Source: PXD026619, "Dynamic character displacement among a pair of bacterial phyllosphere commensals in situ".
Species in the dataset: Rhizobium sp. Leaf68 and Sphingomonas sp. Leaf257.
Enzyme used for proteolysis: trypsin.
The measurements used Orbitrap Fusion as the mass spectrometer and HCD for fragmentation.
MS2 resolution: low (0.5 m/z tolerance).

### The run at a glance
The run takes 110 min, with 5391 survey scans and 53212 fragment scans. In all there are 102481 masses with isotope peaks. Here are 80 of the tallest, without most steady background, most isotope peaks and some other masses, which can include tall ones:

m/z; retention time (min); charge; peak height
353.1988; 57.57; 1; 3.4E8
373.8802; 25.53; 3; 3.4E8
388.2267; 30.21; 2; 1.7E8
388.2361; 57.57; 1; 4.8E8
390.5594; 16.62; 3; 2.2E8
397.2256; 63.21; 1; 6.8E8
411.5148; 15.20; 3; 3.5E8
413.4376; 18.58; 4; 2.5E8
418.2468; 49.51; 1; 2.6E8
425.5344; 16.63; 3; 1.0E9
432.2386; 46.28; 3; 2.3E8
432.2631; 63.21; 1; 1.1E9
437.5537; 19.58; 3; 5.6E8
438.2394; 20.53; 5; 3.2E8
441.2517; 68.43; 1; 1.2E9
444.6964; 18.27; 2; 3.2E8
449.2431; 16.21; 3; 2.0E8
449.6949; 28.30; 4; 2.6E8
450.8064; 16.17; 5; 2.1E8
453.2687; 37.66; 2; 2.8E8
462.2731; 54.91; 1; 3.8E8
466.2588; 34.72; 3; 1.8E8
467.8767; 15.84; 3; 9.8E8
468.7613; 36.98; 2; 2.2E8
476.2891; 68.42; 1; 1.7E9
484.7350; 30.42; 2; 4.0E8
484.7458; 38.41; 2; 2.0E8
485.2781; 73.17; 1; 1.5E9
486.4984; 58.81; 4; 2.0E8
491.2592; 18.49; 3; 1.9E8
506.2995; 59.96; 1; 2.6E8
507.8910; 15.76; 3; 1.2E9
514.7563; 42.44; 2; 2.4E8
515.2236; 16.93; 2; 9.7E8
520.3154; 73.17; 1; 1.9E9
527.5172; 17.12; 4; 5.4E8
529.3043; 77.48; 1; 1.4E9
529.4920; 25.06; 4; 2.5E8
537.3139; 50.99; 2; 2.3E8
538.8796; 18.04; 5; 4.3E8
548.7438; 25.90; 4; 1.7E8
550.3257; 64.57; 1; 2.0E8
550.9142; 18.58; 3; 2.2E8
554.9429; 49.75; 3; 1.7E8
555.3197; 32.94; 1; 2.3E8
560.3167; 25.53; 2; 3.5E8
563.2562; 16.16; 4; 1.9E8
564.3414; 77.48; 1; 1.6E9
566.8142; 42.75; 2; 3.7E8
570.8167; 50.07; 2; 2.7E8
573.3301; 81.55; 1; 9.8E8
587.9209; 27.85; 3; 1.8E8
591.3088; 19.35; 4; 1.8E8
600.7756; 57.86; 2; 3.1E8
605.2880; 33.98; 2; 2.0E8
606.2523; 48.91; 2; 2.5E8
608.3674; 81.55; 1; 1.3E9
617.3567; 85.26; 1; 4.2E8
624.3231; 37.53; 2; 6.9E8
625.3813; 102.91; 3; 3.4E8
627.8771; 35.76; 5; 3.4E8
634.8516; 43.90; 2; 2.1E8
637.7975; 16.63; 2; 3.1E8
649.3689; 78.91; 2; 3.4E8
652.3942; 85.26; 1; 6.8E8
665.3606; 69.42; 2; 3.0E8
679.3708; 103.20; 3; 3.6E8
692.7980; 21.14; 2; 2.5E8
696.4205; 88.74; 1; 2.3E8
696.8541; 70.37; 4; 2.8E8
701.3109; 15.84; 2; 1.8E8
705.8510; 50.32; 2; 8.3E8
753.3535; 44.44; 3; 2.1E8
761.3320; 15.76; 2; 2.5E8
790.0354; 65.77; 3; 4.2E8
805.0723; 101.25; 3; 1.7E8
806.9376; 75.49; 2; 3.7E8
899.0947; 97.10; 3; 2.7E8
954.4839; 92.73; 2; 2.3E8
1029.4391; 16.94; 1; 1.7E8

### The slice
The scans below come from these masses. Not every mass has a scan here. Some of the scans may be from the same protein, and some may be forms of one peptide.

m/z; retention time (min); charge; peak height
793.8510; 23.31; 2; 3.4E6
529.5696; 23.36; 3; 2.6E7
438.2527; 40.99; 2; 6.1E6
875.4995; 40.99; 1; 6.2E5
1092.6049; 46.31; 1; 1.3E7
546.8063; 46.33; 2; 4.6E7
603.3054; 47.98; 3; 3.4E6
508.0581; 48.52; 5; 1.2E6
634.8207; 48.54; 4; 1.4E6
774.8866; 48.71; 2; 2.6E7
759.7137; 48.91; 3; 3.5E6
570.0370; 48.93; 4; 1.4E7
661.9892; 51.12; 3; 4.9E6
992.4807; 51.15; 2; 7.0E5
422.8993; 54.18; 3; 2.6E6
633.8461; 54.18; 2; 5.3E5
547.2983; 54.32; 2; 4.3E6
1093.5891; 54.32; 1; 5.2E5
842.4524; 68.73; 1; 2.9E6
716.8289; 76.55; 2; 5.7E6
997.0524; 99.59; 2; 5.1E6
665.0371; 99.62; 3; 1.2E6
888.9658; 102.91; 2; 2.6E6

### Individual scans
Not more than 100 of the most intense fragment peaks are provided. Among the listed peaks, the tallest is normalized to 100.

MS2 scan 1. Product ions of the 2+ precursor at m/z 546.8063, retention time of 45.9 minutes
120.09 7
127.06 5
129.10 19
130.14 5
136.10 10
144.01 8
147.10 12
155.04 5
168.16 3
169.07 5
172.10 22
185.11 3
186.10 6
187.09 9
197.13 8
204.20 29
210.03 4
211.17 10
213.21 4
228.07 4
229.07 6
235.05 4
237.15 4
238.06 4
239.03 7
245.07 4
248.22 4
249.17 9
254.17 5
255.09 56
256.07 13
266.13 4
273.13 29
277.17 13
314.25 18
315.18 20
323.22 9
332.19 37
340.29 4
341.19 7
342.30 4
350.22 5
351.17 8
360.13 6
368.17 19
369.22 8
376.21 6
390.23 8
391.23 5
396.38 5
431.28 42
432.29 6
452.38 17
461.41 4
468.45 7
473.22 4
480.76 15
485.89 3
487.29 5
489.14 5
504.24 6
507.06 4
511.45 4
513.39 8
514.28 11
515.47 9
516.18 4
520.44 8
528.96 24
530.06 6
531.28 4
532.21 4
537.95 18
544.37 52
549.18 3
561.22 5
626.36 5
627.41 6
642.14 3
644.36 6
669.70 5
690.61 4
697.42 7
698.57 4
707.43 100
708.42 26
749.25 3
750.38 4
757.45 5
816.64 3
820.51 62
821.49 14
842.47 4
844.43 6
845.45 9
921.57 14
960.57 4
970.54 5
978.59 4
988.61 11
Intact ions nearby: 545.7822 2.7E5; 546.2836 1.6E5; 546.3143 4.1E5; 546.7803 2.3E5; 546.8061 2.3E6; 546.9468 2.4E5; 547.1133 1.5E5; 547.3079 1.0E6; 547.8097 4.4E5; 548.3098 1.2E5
Fragment assignments: [(147.10, "y1 +K"), (204.20, "y2 +G"), (332.19, "y3 +Q"), (431.28, "y4 +V"), (544.37, "y5 +L"), (707.43, "y6 +Y"), (820.51, "y7 +L"), (921.57, "y8 +T"), (978.59, "y9 +G"), (172.10, "b2 +NG"), (273.13, "b3 +T"), (129.10, "y1-H2O"), (186.10, "y2-H2O"), (187.09, "y2-NH3"), (314.25, "y3-H2O"), (315.18, "y3-NH3"), (960.57, "y9-H2O"), (155.04, "b2-NH3"), (255.09, "b3-H2O"), (368.17, "b4-H2O"), (644.36, "b6-H2O"), (144.01, "a2"), (245.07, "a3"), (537.95, "precursor-H2O^2"), (136.10, "immonium Y"), (432.29, "y4 isotope"), (708.42, "y6 isotope"), (821.49, "y7 isotope")]
Leading candidate: NGTLYLVQGK [very high]
From: TonB-dependent receptor (N4G62_03920, A0ABU5LMK3, Sphingomonas sanguinis)

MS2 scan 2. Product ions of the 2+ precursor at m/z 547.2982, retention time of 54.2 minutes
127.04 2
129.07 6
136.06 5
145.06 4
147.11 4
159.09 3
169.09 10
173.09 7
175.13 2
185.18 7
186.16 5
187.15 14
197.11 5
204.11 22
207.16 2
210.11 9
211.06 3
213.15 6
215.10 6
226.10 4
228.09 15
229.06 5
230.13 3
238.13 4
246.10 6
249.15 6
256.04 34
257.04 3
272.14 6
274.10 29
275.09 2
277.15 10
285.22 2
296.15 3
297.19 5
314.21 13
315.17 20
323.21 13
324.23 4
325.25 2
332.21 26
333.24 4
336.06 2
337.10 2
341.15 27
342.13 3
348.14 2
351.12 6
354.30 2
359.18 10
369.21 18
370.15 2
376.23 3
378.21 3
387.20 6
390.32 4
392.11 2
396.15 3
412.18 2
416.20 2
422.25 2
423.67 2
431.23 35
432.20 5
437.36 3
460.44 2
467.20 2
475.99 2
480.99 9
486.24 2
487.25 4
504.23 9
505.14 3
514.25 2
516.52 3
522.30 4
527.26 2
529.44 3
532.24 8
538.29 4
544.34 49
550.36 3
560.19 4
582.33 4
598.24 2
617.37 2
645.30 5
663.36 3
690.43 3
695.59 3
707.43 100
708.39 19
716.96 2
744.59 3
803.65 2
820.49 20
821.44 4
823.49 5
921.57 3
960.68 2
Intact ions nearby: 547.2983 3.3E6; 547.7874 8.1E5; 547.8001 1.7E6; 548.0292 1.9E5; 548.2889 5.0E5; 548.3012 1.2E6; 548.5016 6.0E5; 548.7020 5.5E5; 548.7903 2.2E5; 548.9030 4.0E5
Compared with scan 1, the neutral mass is about 0.98 Da heavier. Shared peaks include scan 1's y1, y2, y3, y4, y5, y6, y7 and y8.
Fragment assignments: [(147.11, "y1 +K"), (204.11, "y2 +G"), (332.21, "y3 +Q"), (431.23, "y4 +V"), (544.34, "y5 +L"), (707.43, "y6 +Y"), (820.49, "y7 +L"), (921.57, "y8 +T"), (173.09, "b2 +N(deam)G"), (274.10, "b3 +T"), (387.20, "b4 +L"), (550.36, "b5 +Y"), (663.36, "b6 +L"), (129.07, "y1-H2O"), (187.15, "y2-NH3"), (314.21, "y3-H2O"), (315.17, "y3-NH3"), (480.99, "y9-H2O^2"), (256.04, "b3-H2O"), (369.21, "b4-H2O"), (532.24, "b5-H2O"), (645.30, "b6-H2O"), (145.06, "a2"), (246.10, "a3"), (359.18, "a4"), (522.30, "a5"), (136.06, "immonium Y"), (432.20, "y4 isotope"), (708.39, "y6 isotope"), (821.44, "y7 isotope")]
Leading candidate: N(deam)GTLYLVQGK [very high]
From: TonB-dependent receptor (N4G62_03920, A0ABU5LMK3, Sphingomonas sanguinis)

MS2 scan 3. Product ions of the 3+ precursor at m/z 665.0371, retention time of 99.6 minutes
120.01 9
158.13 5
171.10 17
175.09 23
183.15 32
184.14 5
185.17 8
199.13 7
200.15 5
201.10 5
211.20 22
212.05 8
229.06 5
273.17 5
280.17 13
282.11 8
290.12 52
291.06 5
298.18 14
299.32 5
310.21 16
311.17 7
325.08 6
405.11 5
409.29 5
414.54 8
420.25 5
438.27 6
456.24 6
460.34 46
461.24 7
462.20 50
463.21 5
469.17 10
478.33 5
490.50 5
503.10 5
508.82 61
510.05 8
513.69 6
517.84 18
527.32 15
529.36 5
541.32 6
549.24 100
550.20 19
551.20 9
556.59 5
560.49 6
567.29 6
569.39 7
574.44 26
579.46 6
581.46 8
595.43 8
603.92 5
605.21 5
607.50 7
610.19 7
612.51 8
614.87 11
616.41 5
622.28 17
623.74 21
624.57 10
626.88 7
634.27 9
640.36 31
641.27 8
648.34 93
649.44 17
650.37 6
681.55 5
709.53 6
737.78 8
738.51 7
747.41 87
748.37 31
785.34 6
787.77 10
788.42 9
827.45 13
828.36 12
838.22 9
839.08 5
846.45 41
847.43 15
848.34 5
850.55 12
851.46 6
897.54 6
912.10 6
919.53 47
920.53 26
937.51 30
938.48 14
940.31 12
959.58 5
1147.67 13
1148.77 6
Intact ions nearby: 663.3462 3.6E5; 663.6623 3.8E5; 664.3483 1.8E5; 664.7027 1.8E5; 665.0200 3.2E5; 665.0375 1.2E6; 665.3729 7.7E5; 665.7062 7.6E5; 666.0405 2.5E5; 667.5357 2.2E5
Fragment assignments: [(175.09, "y1 +R"), (290.12, "y2 +N(deam)"), (405.11, "y3 +D"), (462.20, "y4 +G"), (549.24, "y5 +S"), (648.34, "y6 +V"), (747.41, "y7 +V"), (846.45, "y8 +V"), (959.58, "y9 +L"), (211.20, "b2 +LP"), (298.18, "b3 +S"), (456.24, "b5 +GT"), (569.39, "b6 +I"), (640.36, "b7 +A"), (850.55, "b9 +PL"), (937.51, "b10 +S"), (469.17, "b10^2"), (517.84, "b11^2 +P"), (1147.67, "b12 +L"), (574.44, "b12^2"), (623.74, "b13^2 +V"), (158.13, "y1-NH3"), (273.17, "y2-NH3"), (280.17, "b3-H2O"), (438.27, "b5-H2O"), (622.28, "b7-H2O"), (919.53, "b10-H2O"), (460.34, "b10-H2O^2"), (508.82, "b11-H2O^2"), (614.87, "b13-H2O^2"), (183.15, "a2"), (463.21, "y4 isotope"), (550.20, "y5 isotope"), (641.27, "b7 isotope"), (649.44, "y6 isotope"), (748.37, "y7 isotope"), (847.43, "y8 isotope"), (851.46, "b9 isotope"), (920.53, "b10-H2O isotope"), (938.48, "b10 isotope"), (1148.77, "b12 isotope")]
Leading candidate: LPSGTIAPLSPLVVVSGDN(deam)R [very high]
From: TonB-dependent receptor (N4G62_03920, A0ABU5LMK3, Sphingomonas sanguinis)

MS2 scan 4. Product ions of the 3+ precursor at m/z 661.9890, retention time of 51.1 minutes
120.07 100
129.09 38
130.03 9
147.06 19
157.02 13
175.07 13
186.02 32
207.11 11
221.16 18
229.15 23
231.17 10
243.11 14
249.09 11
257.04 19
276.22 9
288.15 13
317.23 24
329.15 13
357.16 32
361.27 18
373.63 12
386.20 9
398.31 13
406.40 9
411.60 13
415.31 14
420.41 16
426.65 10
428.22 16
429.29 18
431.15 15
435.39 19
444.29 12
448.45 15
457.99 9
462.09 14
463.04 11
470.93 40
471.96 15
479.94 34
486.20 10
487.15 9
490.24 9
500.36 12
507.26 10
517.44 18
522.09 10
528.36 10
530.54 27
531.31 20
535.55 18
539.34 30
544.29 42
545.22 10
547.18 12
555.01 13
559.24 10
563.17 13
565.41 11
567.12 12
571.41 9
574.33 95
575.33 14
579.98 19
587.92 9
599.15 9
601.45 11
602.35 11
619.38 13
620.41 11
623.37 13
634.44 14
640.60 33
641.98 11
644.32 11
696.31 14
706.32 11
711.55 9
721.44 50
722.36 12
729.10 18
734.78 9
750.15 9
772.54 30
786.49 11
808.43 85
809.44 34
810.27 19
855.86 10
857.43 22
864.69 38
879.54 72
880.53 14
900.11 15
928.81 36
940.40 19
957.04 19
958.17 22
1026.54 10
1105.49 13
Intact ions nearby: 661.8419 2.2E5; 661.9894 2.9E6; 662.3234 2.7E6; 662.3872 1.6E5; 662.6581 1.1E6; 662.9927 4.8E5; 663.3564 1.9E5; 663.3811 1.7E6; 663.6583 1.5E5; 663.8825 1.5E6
Fragment assignments: [(147.06, "y1 +K"), (317.23, "y3 +AV"), (517.44, "y5 +AE"), (574.33, "y6 +G"), (721.44, "y7 +F"), (808.43, "y8 +S"), (879.54, "y9 +A"), (1026.54, "y10 +F"), (750.15, "y14^2"), (864.69, "y16^2 +ND"), (900.11, "y17^2 +A"), (928.81, "y18^2 +G"), (957.04, "y19^2 +G"), (129.09, "b2 +AG"), (186.02, "b3 +G"), (257.04, "b4 +A"), (486.20, "b6 +ND"), (857.43, "b9 +RSQ"), (479.94, "b10^2 +T"), (1105.49, "b11 +F"), (428.22, "y4-H2O"), (940.40, "b10-H2O"), (544.29, "b11-H2O^2"), (229.15, "y2-NH3 or a4"), (429.29, "y4-NH3 or b9^2"), (120.07, "immonium F"), (575.33, "y6 isotope"), (722.36, "y7 isotope"), (809.44, "y8 isotope"), (880.53, "y9 isotope")]
Leading candidate: AGGANDRSQTFASFGAEAVK [very high]
From: TonB-dependent receptor (N4G62_03920, A0ABU5LMK3, Sphingomonas sanguinis)

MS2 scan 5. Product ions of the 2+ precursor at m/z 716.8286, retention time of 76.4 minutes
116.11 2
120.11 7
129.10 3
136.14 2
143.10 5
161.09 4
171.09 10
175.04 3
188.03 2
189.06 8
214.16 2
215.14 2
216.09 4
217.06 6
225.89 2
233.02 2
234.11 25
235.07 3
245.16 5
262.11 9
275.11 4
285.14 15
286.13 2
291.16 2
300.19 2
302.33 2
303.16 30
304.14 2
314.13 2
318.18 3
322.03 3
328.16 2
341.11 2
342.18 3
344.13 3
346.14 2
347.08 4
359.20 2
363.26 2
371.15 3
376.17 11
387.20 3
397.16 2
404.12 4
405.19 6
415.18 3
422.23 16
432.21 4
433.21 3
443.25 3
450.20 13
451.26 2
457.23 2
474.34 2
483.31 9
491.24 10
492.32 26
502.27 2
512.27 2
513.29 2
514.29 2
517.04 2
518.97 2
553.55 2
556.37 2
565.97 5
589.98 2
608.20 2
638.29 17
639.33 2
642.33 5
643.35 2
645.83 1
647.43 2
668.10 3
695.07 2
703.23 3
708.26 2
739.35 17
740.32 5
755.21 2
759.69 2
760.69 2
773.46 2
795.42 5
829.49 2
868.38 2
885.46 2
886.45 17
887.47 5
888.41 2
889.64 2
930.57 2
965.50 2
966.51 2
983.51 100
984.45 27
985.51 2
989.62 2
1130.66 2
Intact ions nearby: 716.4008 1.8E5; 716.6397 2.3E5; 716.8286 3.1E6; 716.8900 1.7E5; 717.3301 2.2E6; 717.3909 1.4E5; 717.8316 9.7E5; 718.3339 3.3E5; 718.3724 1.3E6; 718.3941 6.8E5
Fragment assignments: [(175.04, "y1 +R"), (262.11, "y2 +S"), (376.17, "y3 +N"), (491.24, "y4 +D"), (638.29, "y5 +F"), (739.35, "y6 +T"), (886.45, "y7 +F"), (983.51, "y8 +P"), (492.32, "y8^2"), (1130.66, "y9 +F"), (189.06, "b2 +ST"), (303.16, "b3 +N"), (450.20, "b4 +F"), (795.42, "b7 +PFT"), (245.16, "y2-NH3"), (966.51, "y8-NH3"), (483.31, "y8-H2O^2"), (171.09, "b2-H2O"), (285.14, "b3-H2O"), (432.21, "b4-H2O"), (161.09, "a2"), (275.11, "a3"), (422.23, "a4"), (120.11, "immonium F"), (451.26, "b4 isotope"), (639.33, "y5 isotope"), (740.32, "y6 isotope"), (887.47, "y7 isotope"), (984.45, "y8 isotope")]
Leading candidate: STNFPFTFDNSR [very high]
From: TonB-dependent receptor (N4G62_03920, A0ABU5LMK3, Sphingomonas sanguinis)

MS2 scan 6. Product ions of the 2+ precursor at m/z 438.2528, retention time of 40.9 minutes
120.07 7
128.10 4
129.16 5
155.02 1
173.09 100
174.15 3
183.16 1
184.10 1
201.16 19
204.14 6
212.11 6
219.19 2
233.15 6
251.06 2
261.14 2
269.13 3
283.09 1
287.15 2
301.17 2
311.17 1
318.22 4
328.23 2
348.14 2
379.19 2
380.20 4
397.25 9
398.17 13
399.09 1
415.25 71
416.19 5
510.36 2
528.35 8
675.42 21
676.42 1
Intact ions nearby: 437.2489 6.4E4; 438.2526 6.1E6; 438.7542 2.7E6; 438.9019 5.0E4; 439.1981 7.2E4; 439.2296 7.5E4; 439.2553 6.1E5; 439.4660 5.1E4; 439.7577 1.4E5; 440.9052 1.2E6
Fragment assignments: [(204.14, "y2 +GK"), (318.22, "y3 +N"), (415.25, "y4 +P"), (528.35, "y5 +L"), (675.42, "y6 +F"), (201.16, "b2 +TV"), (129.16, "y1-H2O"), (301.17, "y3-NH3"), (397.25, "y4-H2O"), (398.17, "y4-NH3"), (510.36, "y5-H2O"), (183.16, "b2-H2O"), (173.09, "a2"), (120.07, "immonium F"), (399.09, "y4-NH3 isotope"), (416.19, "y4 isotope"), (676.42, "y6 isotope")]
Leading candidate: TVFLPNGK [very high]
From: TonB-dependent receptor (N4G62_03920, A0ABU5LMK3, Sphingomonas sanguinis)

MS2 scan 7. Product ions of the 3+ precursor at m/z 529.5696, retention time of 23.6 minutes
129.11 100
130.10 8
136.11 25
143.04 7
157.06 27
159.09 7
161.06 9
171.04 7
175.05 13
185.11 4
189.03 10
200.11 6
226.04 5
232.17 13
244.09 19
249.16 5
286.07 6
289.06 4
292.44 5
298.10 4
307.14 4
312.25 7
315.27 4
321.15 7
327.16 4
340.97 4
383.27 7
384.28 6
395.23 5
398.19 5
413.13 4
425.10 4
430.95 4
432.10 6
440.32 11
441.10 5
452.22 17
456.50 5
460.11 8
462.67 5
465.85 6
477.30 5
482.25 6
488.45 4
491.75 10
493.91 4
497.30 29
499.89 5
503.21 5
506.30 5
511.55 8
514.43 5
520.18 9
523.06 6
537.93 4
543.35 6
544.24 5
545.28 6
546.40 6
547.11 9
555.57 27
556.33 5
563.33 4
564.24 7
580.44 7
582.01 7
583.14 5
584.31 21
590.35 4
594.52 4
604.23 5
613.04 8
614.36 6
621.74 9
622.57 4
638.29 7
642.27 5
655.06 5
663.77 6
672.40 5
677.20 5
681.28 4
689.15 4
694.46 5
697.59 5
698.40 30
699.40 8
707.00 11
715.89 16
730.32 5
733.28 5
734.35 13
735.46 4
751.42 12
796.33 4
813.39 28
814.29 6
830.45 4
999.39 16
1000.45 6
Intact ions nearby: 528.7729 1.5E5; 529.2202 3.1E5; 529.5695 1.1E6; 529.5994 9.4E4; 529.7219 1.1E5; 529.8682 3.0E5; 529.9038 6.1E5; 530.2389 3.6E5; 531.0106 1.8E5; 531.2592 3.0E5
Fragment assignments: [(175.05, "y1 +R"), (312.25, "y2 +H"), (383.27, "y3 +A"), (440.32, "y4 +G"), (497.30, "y5 +G"), (584.31, "y6 +S"), (698.40, "y7 +N"), (813.39, "y8 +D"), (999.39, "y9 +W"), (621.74, "y11^2 +DQ"), (715.89, "y13^2 +ST"), (157.06, "b2 +GV"), (244.09, "b3 +S"), (460.11, "b5 +TD"), (129.11, "a2"), (707.00, "b14^2 or y13-H2O^2"), (159.09, "immonium W"), (699.40, "y7 isotope"), (814.29, "y8 isotope"), (1000.45, "y9 isotope")]
Leading candidate: GVSTDQWDNSGGAHR [very high]
From: TonB-dependent receptor (N4G62_03920, A0ABU5LMK3, Sphingomonas sanguinis)

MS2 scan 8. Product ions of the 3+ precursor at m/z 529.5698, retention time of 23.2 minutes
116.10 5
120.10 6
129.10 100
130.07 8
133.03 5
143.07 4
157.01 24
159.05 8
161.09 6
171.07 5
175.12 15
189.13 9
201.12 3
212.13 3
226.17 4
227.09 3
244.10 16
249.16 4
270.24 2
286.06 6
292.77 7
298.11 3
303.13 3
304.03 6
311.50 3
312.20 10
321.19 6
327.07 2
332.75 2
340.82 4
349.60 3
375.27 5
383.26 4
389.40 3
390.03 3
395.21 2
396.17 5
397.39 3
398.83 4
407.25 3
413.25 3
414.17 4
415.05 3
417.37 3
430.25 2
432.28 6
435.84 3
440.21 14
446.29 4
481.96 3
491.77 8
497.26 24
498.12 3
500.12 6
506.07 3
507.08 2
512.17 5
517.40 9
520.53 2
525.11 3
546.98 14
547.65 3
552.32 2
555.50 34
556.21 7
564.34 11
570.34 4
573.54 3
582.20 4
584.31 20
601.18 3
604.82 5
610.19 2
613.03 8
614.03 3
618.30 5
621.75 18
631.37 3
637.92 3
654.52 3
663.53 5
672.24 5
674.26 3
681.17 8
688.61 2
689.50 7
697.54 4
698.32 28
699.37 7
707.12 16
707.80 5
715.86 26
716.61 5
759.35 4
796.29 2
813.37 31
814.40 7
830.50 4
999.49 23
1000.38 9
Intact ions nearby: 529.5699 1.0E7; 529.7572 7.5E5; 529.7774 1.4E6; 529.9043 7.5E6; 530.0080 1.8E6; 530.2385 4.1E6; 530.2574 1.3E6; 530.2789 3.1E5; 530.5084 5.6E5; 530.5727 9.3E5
The same precursor as scan 7 and at about the same time. The peaks in common include scan 7's y4, y5, y6, y7, y8, y9, y11^2 and y13^2.
Fragment assignments: [(175.12, "y1 +R"), (312.20, "y2 +H"), (383.26, "y3 +A"), (440.21, "y4 +G"), (497.26, "y5 +G"), (584.31, "y6 +S"), (698.32, "y7 +N"), (813.37, "y8 +D"), (999.49, "y9 +W"), (564.34, "y10^2 +Q"), (621.75, "y11^2 +D"), (715.86, "y13^2 +ST"), (244.10, "b3 +GVS"), (555.50, "y10-H2O^2"), (129.10, "a2"), (157.01, "b2 or y1-H2O"), (707.12, "b14^2 or y13-H2O^2"), (159.05, "immonium W"), (498.12, "y5 isotope"), (699.37, "y7 isotope"), (814.40, "y8 isotope"), (1000.38, "y9 isotope")]
Leading candidate: GVSTDQWDNSGGAHR [very high]
From: TonB-dependent receptor (N4G62_03920, A0ABU5LMK3, Sphingomonas sanguinis)

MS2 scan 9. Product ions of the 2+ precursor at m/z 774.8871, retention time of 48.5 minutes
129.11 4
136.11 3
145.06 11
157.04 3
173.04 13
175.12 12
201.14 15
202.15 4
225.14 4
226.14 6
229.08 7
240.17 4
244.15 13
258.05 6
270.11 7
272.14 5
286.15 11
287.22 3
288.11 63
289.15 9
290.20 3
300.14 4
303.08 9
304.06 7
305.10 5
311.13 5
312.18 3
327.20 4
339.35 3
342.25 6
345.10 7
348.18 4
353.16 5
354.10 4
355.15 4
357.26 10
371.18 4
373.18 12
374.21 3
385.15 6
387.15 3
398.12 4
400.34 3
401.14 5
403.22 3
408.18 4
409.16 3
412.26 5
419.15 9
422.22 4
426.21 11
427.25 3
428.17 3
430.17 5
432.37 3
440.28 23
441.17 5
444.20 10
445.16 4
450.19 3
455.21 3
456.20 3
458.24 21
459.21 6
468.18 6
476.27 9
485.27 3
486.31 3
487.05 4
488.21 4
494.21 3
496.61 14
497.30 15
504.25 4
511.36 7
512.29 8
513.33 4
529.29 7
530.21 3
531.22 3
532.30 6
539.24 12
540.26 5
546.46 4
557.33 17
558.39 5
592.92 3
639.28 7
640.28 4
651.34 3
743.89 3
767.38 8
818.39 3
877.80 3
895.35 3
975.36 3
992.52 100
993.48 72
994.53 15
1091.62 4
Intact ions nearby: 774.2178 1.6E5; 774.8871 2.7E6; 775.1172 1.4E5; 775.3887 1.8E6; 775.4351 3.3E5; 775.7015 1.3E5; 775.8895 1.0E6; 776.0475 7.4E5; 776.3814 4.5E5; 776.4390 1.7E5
Fragment assignments: [(175.12, "y1 +R"), (290.20, "y2 +D"), (476.27, "y4 +SV"), (639.28, "y5 +Y"), (767.38, "y6 +Q"), (895.35, "y7 +Q"), (992.52, "y8 +P"), (496.61, "y8^2"), (1091.62, "y9 +V"), (173.04, "b2 +TA"), (288.11, "b3 +D"), (401.14, "b4 +I"), (458.24, "b5 +G"), (557.33, "b6 +V"), (272.14, "y2-H2O"), (371.18, "y3-H2O"), (270.11, "b3-H2O"), (440.28, "b5-H2O"), (539.24, "b6-H2O"), (145.06, "a2"), (373.18, "a4"), (430.17, "a5"), (529.29, "a6"), (136.11, "immonium Y"), (441.17, "b5-H2O isotope"), (540.26, "b6-H2O isotope"), (558.39, "b6 isotope"), (993.48, "y8 isotope")]
Leading candidate: TADIGVPQQYSVDR [very high]
From: TonB-dependent receptor (N4G62_03920, A0ABU5LMK3, Sphingomonas sanguinis)

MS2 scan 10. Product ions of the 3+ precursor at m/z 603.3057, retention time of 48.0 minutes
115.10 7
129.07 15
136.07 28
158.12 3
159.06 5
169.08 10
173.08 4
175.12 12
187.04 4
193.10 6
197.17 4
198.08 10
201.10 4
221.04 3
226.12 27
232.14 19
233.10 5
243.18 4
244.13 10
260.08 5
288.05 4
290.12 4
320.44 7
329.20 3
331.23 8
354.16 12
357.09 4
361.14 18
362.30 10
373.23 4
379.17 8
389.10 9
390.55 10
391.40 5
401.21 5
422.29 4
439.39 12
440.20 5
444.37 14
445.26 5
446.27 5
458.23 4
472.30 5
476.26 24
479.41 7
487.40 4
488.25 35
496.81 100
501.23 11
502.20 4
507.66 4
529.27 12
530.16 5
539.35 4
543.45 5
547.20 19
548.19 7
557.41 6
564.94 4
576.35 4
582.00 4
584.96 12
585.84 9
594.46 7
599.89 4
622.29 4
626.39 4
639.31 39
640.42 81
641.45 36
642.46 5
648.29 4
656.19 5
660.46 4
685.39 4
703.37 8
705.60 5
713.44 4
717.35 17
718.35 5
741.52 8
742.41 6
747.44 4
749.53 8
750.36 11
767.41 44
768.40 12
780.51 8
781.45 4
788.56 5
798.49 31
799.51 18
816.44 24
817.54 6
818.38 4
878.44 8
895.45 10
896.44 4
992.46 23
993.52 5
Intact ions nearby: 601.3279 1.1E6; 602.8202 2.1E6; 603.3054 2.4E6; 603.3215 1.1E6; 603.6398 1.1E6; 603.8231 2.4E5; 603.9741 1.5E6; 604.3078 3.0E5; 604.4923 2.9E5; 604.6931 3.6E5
Compared with scan 9, the neutral mass is about 259.14 Da heavier. The peaks in common include scan 9's y1, y2, y4, y5, y6, y7, y8 and y8^2. Moved by the same mass: scan 9's b3 to 547.20 (b5 here), b4 to 660.46 (b6 here), b5 to 717.35 (b7 here), b6 to 816.44 (b8 here).
Fragment assignments: [(175.12, "y1 +R"), (290.12, "y2 +D"), (389.10, "y3 +V"), (476.26, "y4 +S"), (639.31, "y5 +Y"), (767.41, "y6 +Q"), (895.45, "y7 +Q"), (992.46, "y8 +P"), (496.81, "y8^2"), (260.08, "b2 +MK"), (361.14, "b3 +T"), (547.20, "b5 +AD"), (660.46, "b6 +I"), (717.35, "b7 +G"), (816.44, "b8 +V"), (158.12, "y1-NH3"), (458.23, "y4-H2O"), (750.36, "y6-NH3"), (878.44, "y7-NH3"), (529.27, "b5-H2O"), (232.14, "a2"), (136.07, "immonium Y"), (530.16, "b5-H2O isotope"), (548.19, "b5 isotope"), (718.35, "b7 isotope"), (768.40, "y6 isotope"), (993.52, "y8 isotope")]
Leading candidate: MKTADIGVPQQYSVDR [very high]
From: TonB-dependent receptor (N4G62_03920, A0ABU5LMK3, Sphingomonas sanguinis)

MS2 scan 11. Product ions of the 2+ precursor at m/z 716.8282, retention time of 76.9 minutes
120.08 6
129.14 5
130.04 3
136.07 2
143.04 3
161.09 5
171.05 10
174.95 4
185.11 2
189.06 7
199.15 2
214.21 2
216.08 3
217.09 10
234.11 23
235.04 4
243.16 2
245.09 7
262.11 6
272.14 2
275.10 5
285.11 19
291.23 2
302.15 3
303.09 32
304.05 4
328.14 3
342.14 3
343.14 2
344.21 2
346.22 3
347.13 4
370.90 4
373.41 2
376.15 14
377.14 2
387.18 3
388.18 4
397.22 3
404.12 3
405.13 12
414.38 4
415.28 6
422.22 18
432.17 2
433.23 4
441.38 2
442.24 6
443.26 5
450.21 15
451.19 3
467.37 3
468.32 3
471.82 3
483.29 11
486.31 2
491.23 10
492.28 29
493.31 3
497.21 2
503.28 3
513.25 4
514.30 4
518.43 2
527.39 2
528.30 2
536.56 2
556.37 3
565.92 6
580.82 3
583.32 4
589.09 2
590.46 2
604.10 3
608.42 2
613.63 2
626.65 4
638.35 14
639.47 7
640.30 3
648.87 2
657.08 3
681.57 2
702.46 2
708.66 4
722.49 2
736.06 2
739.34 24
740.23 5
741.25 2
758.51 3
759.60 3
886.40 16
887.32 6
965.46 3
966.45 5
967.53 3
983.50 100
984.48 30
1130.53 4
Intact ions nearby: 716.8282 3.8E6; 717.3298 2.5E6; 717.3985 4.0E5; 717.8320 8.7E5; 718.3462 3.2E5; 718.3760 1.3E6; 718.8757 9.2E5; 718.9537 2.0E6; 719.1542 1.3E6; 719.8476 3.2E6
The same precursor as scan 5 and at about the same time. The peaks in common include scan 5's y3, y4, y5, y6, y7, y8, y8^2 and y9.
Fragment assignments: [(262.11, "y2 +SR"), (376.15, "y3 +N"), (491.23, "y4 +D"), (638.35, "y5 +F"), (739.34, "y6 +T"), (886.40, "y7 +F"), (983.50, "y8 +P"), (492.28, "y8^2"), (1130.53, "y9 +F"), (189.06, "b2 +ST"), (303.09, "b3 +N"), (450.21, "b4 +F"), (245.09, "y2-NH3"), (965.46, "y8-H2O"), (966.45, "y8-NH3"), (483.29, "y8-H2O^2"), (171.05, "b2-H2O"), (285.11, "b3-H2O"), (432.17, "b4-H2O"), (433.23, "b4-NH3"), (161.09, "a2"), (275.10, "a3"), (422.22, "a4"), (120.08, "immonium F"), (377.14, "y3 isotope"), (451.19, "b4 isotope"), (639.47, "y5 isotope"), (740.23, "y6 isotope"), (887.32, "y7 isotope"), (967.53, "y8-NH3 isotope"), (984.48, "y8 isotope")]
Leading candidate: STNFPFTFDNSR [very high]
From: TonB-dependent receptor (N4G62_03920, A0ABU5LMK3, Sphingomonas sanguinis)

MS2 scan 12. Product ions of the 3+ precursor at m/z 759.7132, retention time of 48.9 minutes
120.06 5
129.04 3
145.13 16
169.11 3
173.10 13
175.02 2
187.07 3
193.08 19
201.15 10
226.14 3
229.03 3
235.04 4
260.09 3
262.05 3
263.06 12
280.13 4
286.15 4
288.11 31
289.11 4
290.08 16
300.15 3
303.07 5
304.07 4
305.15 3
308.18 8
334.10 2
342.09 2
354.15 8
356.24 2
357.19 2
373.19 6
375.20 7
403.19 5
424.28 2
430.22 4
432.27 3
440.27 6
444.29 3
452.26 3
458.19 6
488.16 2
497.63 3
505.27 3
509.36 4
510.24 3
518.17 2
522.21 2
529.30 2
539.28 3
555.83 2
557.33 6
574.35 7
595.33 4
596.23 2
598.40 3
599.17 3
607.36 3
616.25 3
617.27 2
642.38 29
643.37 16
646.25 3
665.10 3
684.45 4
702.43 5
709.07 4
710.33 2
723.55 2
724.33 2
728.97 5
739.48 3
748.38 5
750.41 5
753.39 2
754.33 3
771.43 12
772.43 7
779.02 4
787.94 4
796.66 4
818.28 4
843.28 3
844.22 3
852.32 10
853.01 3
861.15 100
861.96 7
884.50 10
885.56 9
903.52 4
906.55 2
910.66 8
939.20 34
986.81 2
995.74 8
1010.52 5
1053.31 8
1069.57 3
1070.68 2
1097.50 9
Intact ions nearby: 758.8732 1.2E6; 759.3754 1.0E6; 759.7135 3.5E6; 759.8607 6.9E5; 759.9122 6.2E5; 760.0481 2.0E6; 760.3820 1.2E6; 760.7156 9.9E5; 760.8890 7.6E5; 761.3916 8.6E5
Against scan 9, the neutral mass is about 728.36 Da heavier. Recurring here: that scan's b2, b3, b5 and b6. Shifted by that mass, divided by the ion's charge: scan 9's y1 to 903.52 (y8 here), y8^2 to 861.15 (y15^2 here).
Fragment assignments: [(509.36, "y5"), (646.25, "y6 +H"), (903.52, "y8 +RT"), (861.15, "y15^2"), (939.20, "y17^2 +GV"), (995.74, "y18^2 +I"), (1053.31, "y19^2 +D"), (173.10, "b2 +TA"), (288.11, "b3 +D"), (458.19, "b5 +IG"), (557.33, "b6 +V"), (145.13, "a2"), (260.09, "a3"), (201.15, "y2-NH3 or b4^2"), (852.32, "y15-H2O^2 or y15-NH3^2"), (120.06, "immonium F")]
Leading candidate: TADIGVPQQYSVDRTHGFSAK [very high]
From: TonB-dependent receptor (N4G62_03920, A0ABU5LMK3, Sphingomonas sanguinis)

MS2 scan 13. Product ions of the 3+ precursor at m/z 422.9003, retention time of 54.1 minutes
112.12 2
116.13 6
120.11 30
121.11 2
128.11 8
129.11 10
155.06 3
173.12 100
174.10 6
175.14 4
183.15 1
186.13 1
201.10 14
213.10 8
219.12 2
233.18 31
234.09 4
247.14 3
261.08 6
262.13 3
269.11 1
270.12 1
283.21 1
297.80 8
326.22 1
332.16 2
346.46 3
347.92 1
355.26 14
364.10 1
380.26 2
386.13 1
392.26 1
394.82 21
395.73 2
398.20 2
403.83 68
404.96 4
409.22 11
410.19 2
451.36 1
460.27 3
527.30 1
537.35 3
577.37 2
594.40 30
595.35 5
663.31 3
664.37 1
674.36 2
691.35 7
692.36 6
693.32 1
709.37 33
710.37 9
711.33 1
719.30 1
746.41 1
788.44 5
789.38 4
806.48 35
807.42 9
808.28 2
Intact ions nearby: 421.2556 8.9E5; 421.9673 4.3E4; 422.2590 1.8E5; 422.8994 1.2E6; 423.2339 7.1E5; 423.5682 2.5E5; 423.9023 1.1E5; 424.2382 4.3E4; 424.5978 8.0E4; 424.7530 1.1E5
Compared with scan 6, the neutral mass is about 391.19 Da heavier. The peaks in common include scan 6's b2. Shifted by that mass: scan 6's y3 to 709.37 (y6 here), y4 to 806.48 (y7 here).
Fragment assignments: [(409.22, "y3 +FSR"), (537.35, "y4 +K"), (594.40, "y5 +G"), (297.80, "y5^2"), (709.37, "y6 +N(deam)"), (355.26, "y6^2"), (806.48, "y7 +P"), (403.83, "y7^2"), (460.27, "y8^2 +L"), (201.10, "b2 +TV"), (691.35, "y6-H2O"), (788.44, "y7-H2O"), (394.82, "y7-H2O^2"), (173.12, "a2"), (120.11, "immonium F"), (410.19, "y3 isotope"), (595.35, "y5 isotope"), (710.37, "y6 isotope"), (807.42, "y7 isotope")]
Leading candidate: TVFLPN(deam)GKFSR [very high]
From: TonB-dependent receptor (N4G62_03920, A0ABU5LMK3, Sphingomonas sanguinis)

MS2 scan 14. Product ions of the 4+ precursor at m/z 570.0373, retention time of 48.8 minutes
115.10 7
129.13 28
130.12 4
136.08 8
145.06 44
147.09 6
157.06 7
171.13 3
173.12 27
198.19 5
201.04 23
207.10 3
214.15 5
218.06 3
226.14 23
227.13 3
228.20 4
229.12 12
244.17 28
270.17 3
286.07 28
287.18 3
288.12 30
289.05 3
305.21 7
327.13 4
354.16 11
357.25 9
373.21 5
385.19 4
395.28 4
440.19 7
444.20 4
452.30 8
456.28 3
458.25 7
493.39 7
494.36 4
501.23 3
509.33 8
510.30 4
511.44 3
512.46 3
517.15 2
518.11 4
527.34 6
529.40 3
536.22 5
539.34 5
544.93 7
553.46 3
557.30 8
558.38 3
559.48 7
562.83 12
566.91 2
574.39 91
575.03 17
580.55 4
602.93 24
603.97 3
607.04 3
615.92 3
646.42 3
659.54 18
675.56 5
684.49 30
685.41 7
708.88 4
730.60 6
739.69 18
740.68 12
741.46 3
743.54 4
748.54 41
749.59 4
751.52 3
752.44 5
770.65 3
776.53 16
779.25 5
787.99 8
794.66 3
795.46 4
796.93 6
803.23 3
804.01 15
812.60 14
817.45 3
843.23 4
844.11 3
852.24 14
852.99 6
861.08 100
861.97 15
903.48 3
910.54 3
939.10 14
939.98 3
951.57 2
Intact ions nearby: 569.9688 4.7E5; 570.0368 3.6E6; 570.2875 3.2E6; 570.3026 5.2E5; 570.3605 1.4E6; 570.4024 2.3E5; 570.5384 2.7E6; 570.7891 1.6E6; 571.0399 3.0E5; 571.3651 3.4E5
The same neutral mass as scan 12, at another charge and at about the same time. Recurring here: that scan's b3, b5, b6, y5, y6, y8, y15^2 and y17^2.
Fragment assignments: [(147.09, "y1 +K"), (218.06, "y2 +A"), (305.21, "y3 +S"), (452.30, "y4 +F"), (509.33, "y5 +G"), (646.42, "y6 +H"), (903.48, "y8 +RT"), (602.93, "y11^2 +SVD"), (684.49, "y12^2 +Y"), (748.54, "y13^2 +Q"), (812.60, "y14^2 +Q"), (861.08, "y15^2 +P"), (574.39, "y15^3"), (939.10, "y17^2 +GV"), (173.12, "b2 +TA"), (288.12, "b3 +D"), (458.25, "b5 +IG"), (557.30, "b6 +V"), (129.13, "y1-H2O"), (145.06, "a2"), (201.04, "y2-NH3 or b4^2"), (136.08, "immonium Y"), (558.38, "b6 isotope")]
Leading candidate: TADIGVPQQYSVDRTHGFSAK [very high]
From: TonB-dependent receptor (N4G62_03920, A0ABU5LMK3, Sphingomonas sanguinis)

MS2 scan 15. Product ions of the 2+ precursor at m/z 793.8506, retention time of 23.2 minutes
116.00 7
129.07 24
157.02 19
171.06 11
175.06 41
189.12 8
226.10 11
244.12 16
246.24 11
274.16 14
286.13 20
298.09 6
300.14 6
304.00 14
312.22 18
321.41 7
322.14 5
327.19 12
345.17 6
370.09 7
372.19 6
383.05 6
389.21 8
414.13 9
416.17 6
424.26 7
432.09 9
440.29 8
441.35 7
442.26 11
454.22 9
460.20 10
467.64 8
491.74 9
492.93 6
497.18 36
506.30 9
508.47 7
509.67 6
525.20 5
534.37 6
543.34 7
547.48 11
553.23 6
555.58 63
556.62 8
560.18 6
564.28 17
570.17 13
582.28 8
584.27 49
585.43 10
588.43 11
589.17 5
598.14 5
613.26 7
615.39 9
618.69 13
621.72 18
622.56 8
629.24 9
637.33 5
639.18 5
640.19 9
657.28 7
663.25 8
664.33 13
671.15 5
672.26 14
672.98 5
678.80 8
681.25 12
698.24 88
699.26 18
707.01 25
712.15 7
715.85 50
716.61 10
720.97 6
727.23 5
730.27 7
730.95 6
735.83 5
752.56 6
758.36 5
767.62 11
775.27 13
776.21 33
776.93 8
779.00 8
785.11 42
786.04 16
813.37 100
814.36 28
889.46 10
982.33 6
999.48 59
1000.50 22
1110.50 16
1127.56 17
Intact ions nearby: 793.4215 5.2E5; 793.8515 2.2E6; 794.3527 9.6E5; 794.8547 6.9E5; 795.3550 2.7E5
Same neutral mass as scan 7, in a different charge state and at about the same time. Shared peaks include scan 7's y4, y5, y6, y7, y8, y9, y11^2 and y13^2.
Fragment assignments: [(175.06, "y1 +R"), (312.22, "y2 +H"), (383.05, "y3 +A"), (440.29, "y4 +G"), (497.18, "y5 +G"), (584.27, "y6 +S"), (698.24, "y7 +N"), (813.37, "y8 +D"), (999.48, "y9 +W"), (1127.56, "y10 +Q"), (564.28, "y10^2"), (621.72, "y11^2 +D"), (672.26, "y12^2 +T"), (715.85, "y13^2 +S"), (157.02, "b2 +GV"), (244.12, "b3 +S"), (345.17, "b4 +T"), (460.20, "b5 +D"), (588.43, "b6 +Q"), (889.46, "b8 +WD"), (681.25, "y7-NH3"), (982.33, "y9-NH3"), (1110.50, "y10-NH3"), (226.10, "b3-H2O"), (327.19, "b4-H2O"), (442.26, "b5-H2O"), (570.17, "b6-H2O"), (129.07, "a2"), (432.09, "a5"), (560.18, "a6"), (707.01, "b14^2 or y13-H2O^2"), (785.11, "precursor-H2O^2"), (585.43, "y6 isotope"), (699.26, "y7 isotope"), (814.36, "y8 isotope"), (1000.50, "y9 isotope")]
Leading candidate: GVSTDQWDNSGGAHR [very high]
From: TonB-dependent receptor (N4G62_03920, A0ABU5LMK3, Sphingomonas sanguinis)

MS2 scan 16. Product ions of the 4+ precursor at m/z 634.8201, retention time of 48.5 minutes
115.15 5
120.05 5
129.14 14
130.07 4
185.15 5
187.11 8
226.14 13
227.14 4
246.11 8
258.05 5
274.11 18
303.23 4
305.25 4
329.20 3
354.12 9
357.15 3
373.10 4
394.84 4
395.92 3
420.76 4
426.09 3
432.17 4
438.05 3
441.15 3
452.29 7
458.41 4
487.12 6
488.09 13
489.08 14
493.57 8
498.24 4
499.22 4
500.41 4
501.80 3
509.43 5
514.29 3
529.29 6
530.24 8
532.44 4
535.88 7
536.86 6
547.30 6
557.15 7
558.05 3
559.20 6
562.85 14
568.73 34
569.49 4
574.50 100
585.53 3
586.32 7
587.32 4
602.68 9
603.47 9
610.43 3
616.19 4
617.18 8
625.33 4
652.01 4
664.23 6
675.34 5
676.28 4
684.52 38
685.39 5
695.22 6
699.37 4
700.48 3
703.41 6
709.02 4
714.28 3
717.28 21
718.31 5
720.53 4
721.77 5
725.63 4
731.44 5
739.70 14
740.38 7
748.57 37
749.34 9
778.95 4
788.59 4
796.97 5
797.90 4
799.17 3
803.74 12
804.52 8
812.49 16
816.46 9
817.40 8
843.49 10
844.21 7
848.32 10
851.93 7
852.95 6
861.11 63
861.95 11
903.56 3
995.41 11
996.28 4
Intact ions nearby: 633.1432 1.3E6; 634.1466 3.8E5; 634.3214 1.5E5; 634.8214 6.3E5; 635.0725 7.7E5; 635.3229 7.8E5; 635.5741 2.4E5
Relative to scan 14, this peptide measures about 259.13 Da heavier. The peaks in common include scan 14's y3, y8, y11^2, y12^2, y13^2, y14^2, y15^2 and y15^3. Moved by the same mass: that scan's b2 to 432.17 (b4 here), b3 to 547.30 (b5 here), b5 to 717.28 (b7 here), b6 to 816.46 (b8 here).
Fragment assignments: [(305.25, "y3 +SAK"), (903.56, "y8"), (602.68, "y11^2 +SVD"), (684.52, "y12^2 +Y"), (748.57, "y13^2 +Q"), (812.49, "y14^2 +Q"), (861.11, "y15^2 +P"), (574.50, "y15^3"), (995.41, "y18^2 +IGV"), (432.17, "b4"), (547.30, "b5 +D"), (274.11, "b5^2"), (717.28, "b7 +IG"), (816.46, "b8 +V"), (129.14, "y1-H2O"), (120.05, "immonium F"), (718.31, "b7 isotope")]
Leading candidate: MKTADIGVPQQYSVDRTHGFSAK [very high]
From: TonB-dependent receptor (N4G62_03920, A0ABU5LMK3, Sphingomonas sanguinis)

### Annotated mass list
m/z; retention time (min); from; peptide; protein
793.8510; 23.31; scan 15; GVSTDQWDNSGGAHR; TonB-dependent receptor (A0ABU5LMK3)
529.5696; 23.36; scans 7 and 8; GVSTDQWDNSGGAHR; TonB-dependent receptor (A0ABU5LMK3)
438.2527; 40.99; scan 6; TVFLPNGK; TonB-dependent receptor (A0ABU5LMK3)
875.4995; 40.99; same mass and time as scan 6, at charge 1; TVFLPNGK; TonB-dependent receptor (A0ABU5LMK3)
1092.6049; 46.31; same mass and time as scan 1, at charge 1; NGTLYLVQGK; TonB-dependent receptor (A0ABU5LMK3)
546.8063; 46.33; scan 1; NGTLYLVQGK; TonB-dependent receptor (A0ABU5LMK3)
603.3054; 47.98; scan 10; MKTADIGVPQQYSVDR; TonB-dependent receptor (A0ABU5LMK3)
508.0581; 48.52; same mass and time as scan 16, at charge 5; MKTADIGVPQQYSVDRTHGFSAK; TonB-dependent receptor (A0ABU5LMK3)
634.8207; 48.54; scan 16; MKTADIGVPQQYSVDRTHGFSAK; TonB-dependent receptor (A0ABU5LMK3)
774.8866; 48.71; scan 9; TADIGVPQQYSVDR; TonB-dependent receptor (A0ABU5LMK3)
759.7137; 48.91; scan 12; TADIGVPQQYSVDRTHGFSAK; TonB-dependent receptor (A0ABU5LMK3)
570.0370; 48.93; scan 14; TADIGVPQQYSVDRTHGFSAK; TonB-dependent receptor (A0ABU5LMK3)
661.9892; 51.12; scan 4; AGGANDRSQTFASFGAEAVK; TonB-dependent receptor (A0ABU5LMK3)
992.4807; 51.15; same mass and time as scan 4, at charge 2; AGGANDRSQTFASFGAEAVK; TonB-dependent receptor (A0ABU5LMK3)
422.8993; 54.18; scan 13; TVFLPN(deam)GKFSR; TonB-dependent receptor (A0ABU5LMK3)
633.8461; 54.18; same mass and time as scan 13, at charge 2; TVFLPN(deam)GKFSR; TonB-dependent receptor (A0ABU5LMK3)
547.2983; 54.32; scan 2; N(deam)GTLYLVQGK; TonB-dependent receptor (A0ABU5LMK3)
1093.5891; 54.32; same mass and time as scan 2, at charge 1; N(deam)GTLYLVQGK; TonB-dependent receptor (A0ABU5LMK3)
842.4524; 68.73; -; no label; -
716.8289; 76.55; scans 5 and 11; STNFPFTFDNSR; TonB-dependent receptor (A0ABU5LMK3)
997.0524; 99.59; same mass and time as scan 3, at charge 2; LPSGTIAPLSPLVVVSGDN(deam)R; TonB-dependent receptor (A0ABU5LMK3)
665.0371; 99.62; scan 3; LPSGTIAPLSPLVVVSGDN(deam)R; TonB-dependent receptor (A0ABU5LMK3)
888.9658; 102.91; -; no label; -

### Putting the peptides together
- Scans 1, 2, 3, 4, 5, 6, 7, 8, 9, 10, 11, 12, 13, 14, 15 and 16: 11 peptides of TonB-dependent receptor (N4G62_03920, A0ABU5LMK3, Sphingomonas sanguinis). These scans cover residues 304-346, 365-390, 512-533 and 560-579 of its 802 residues.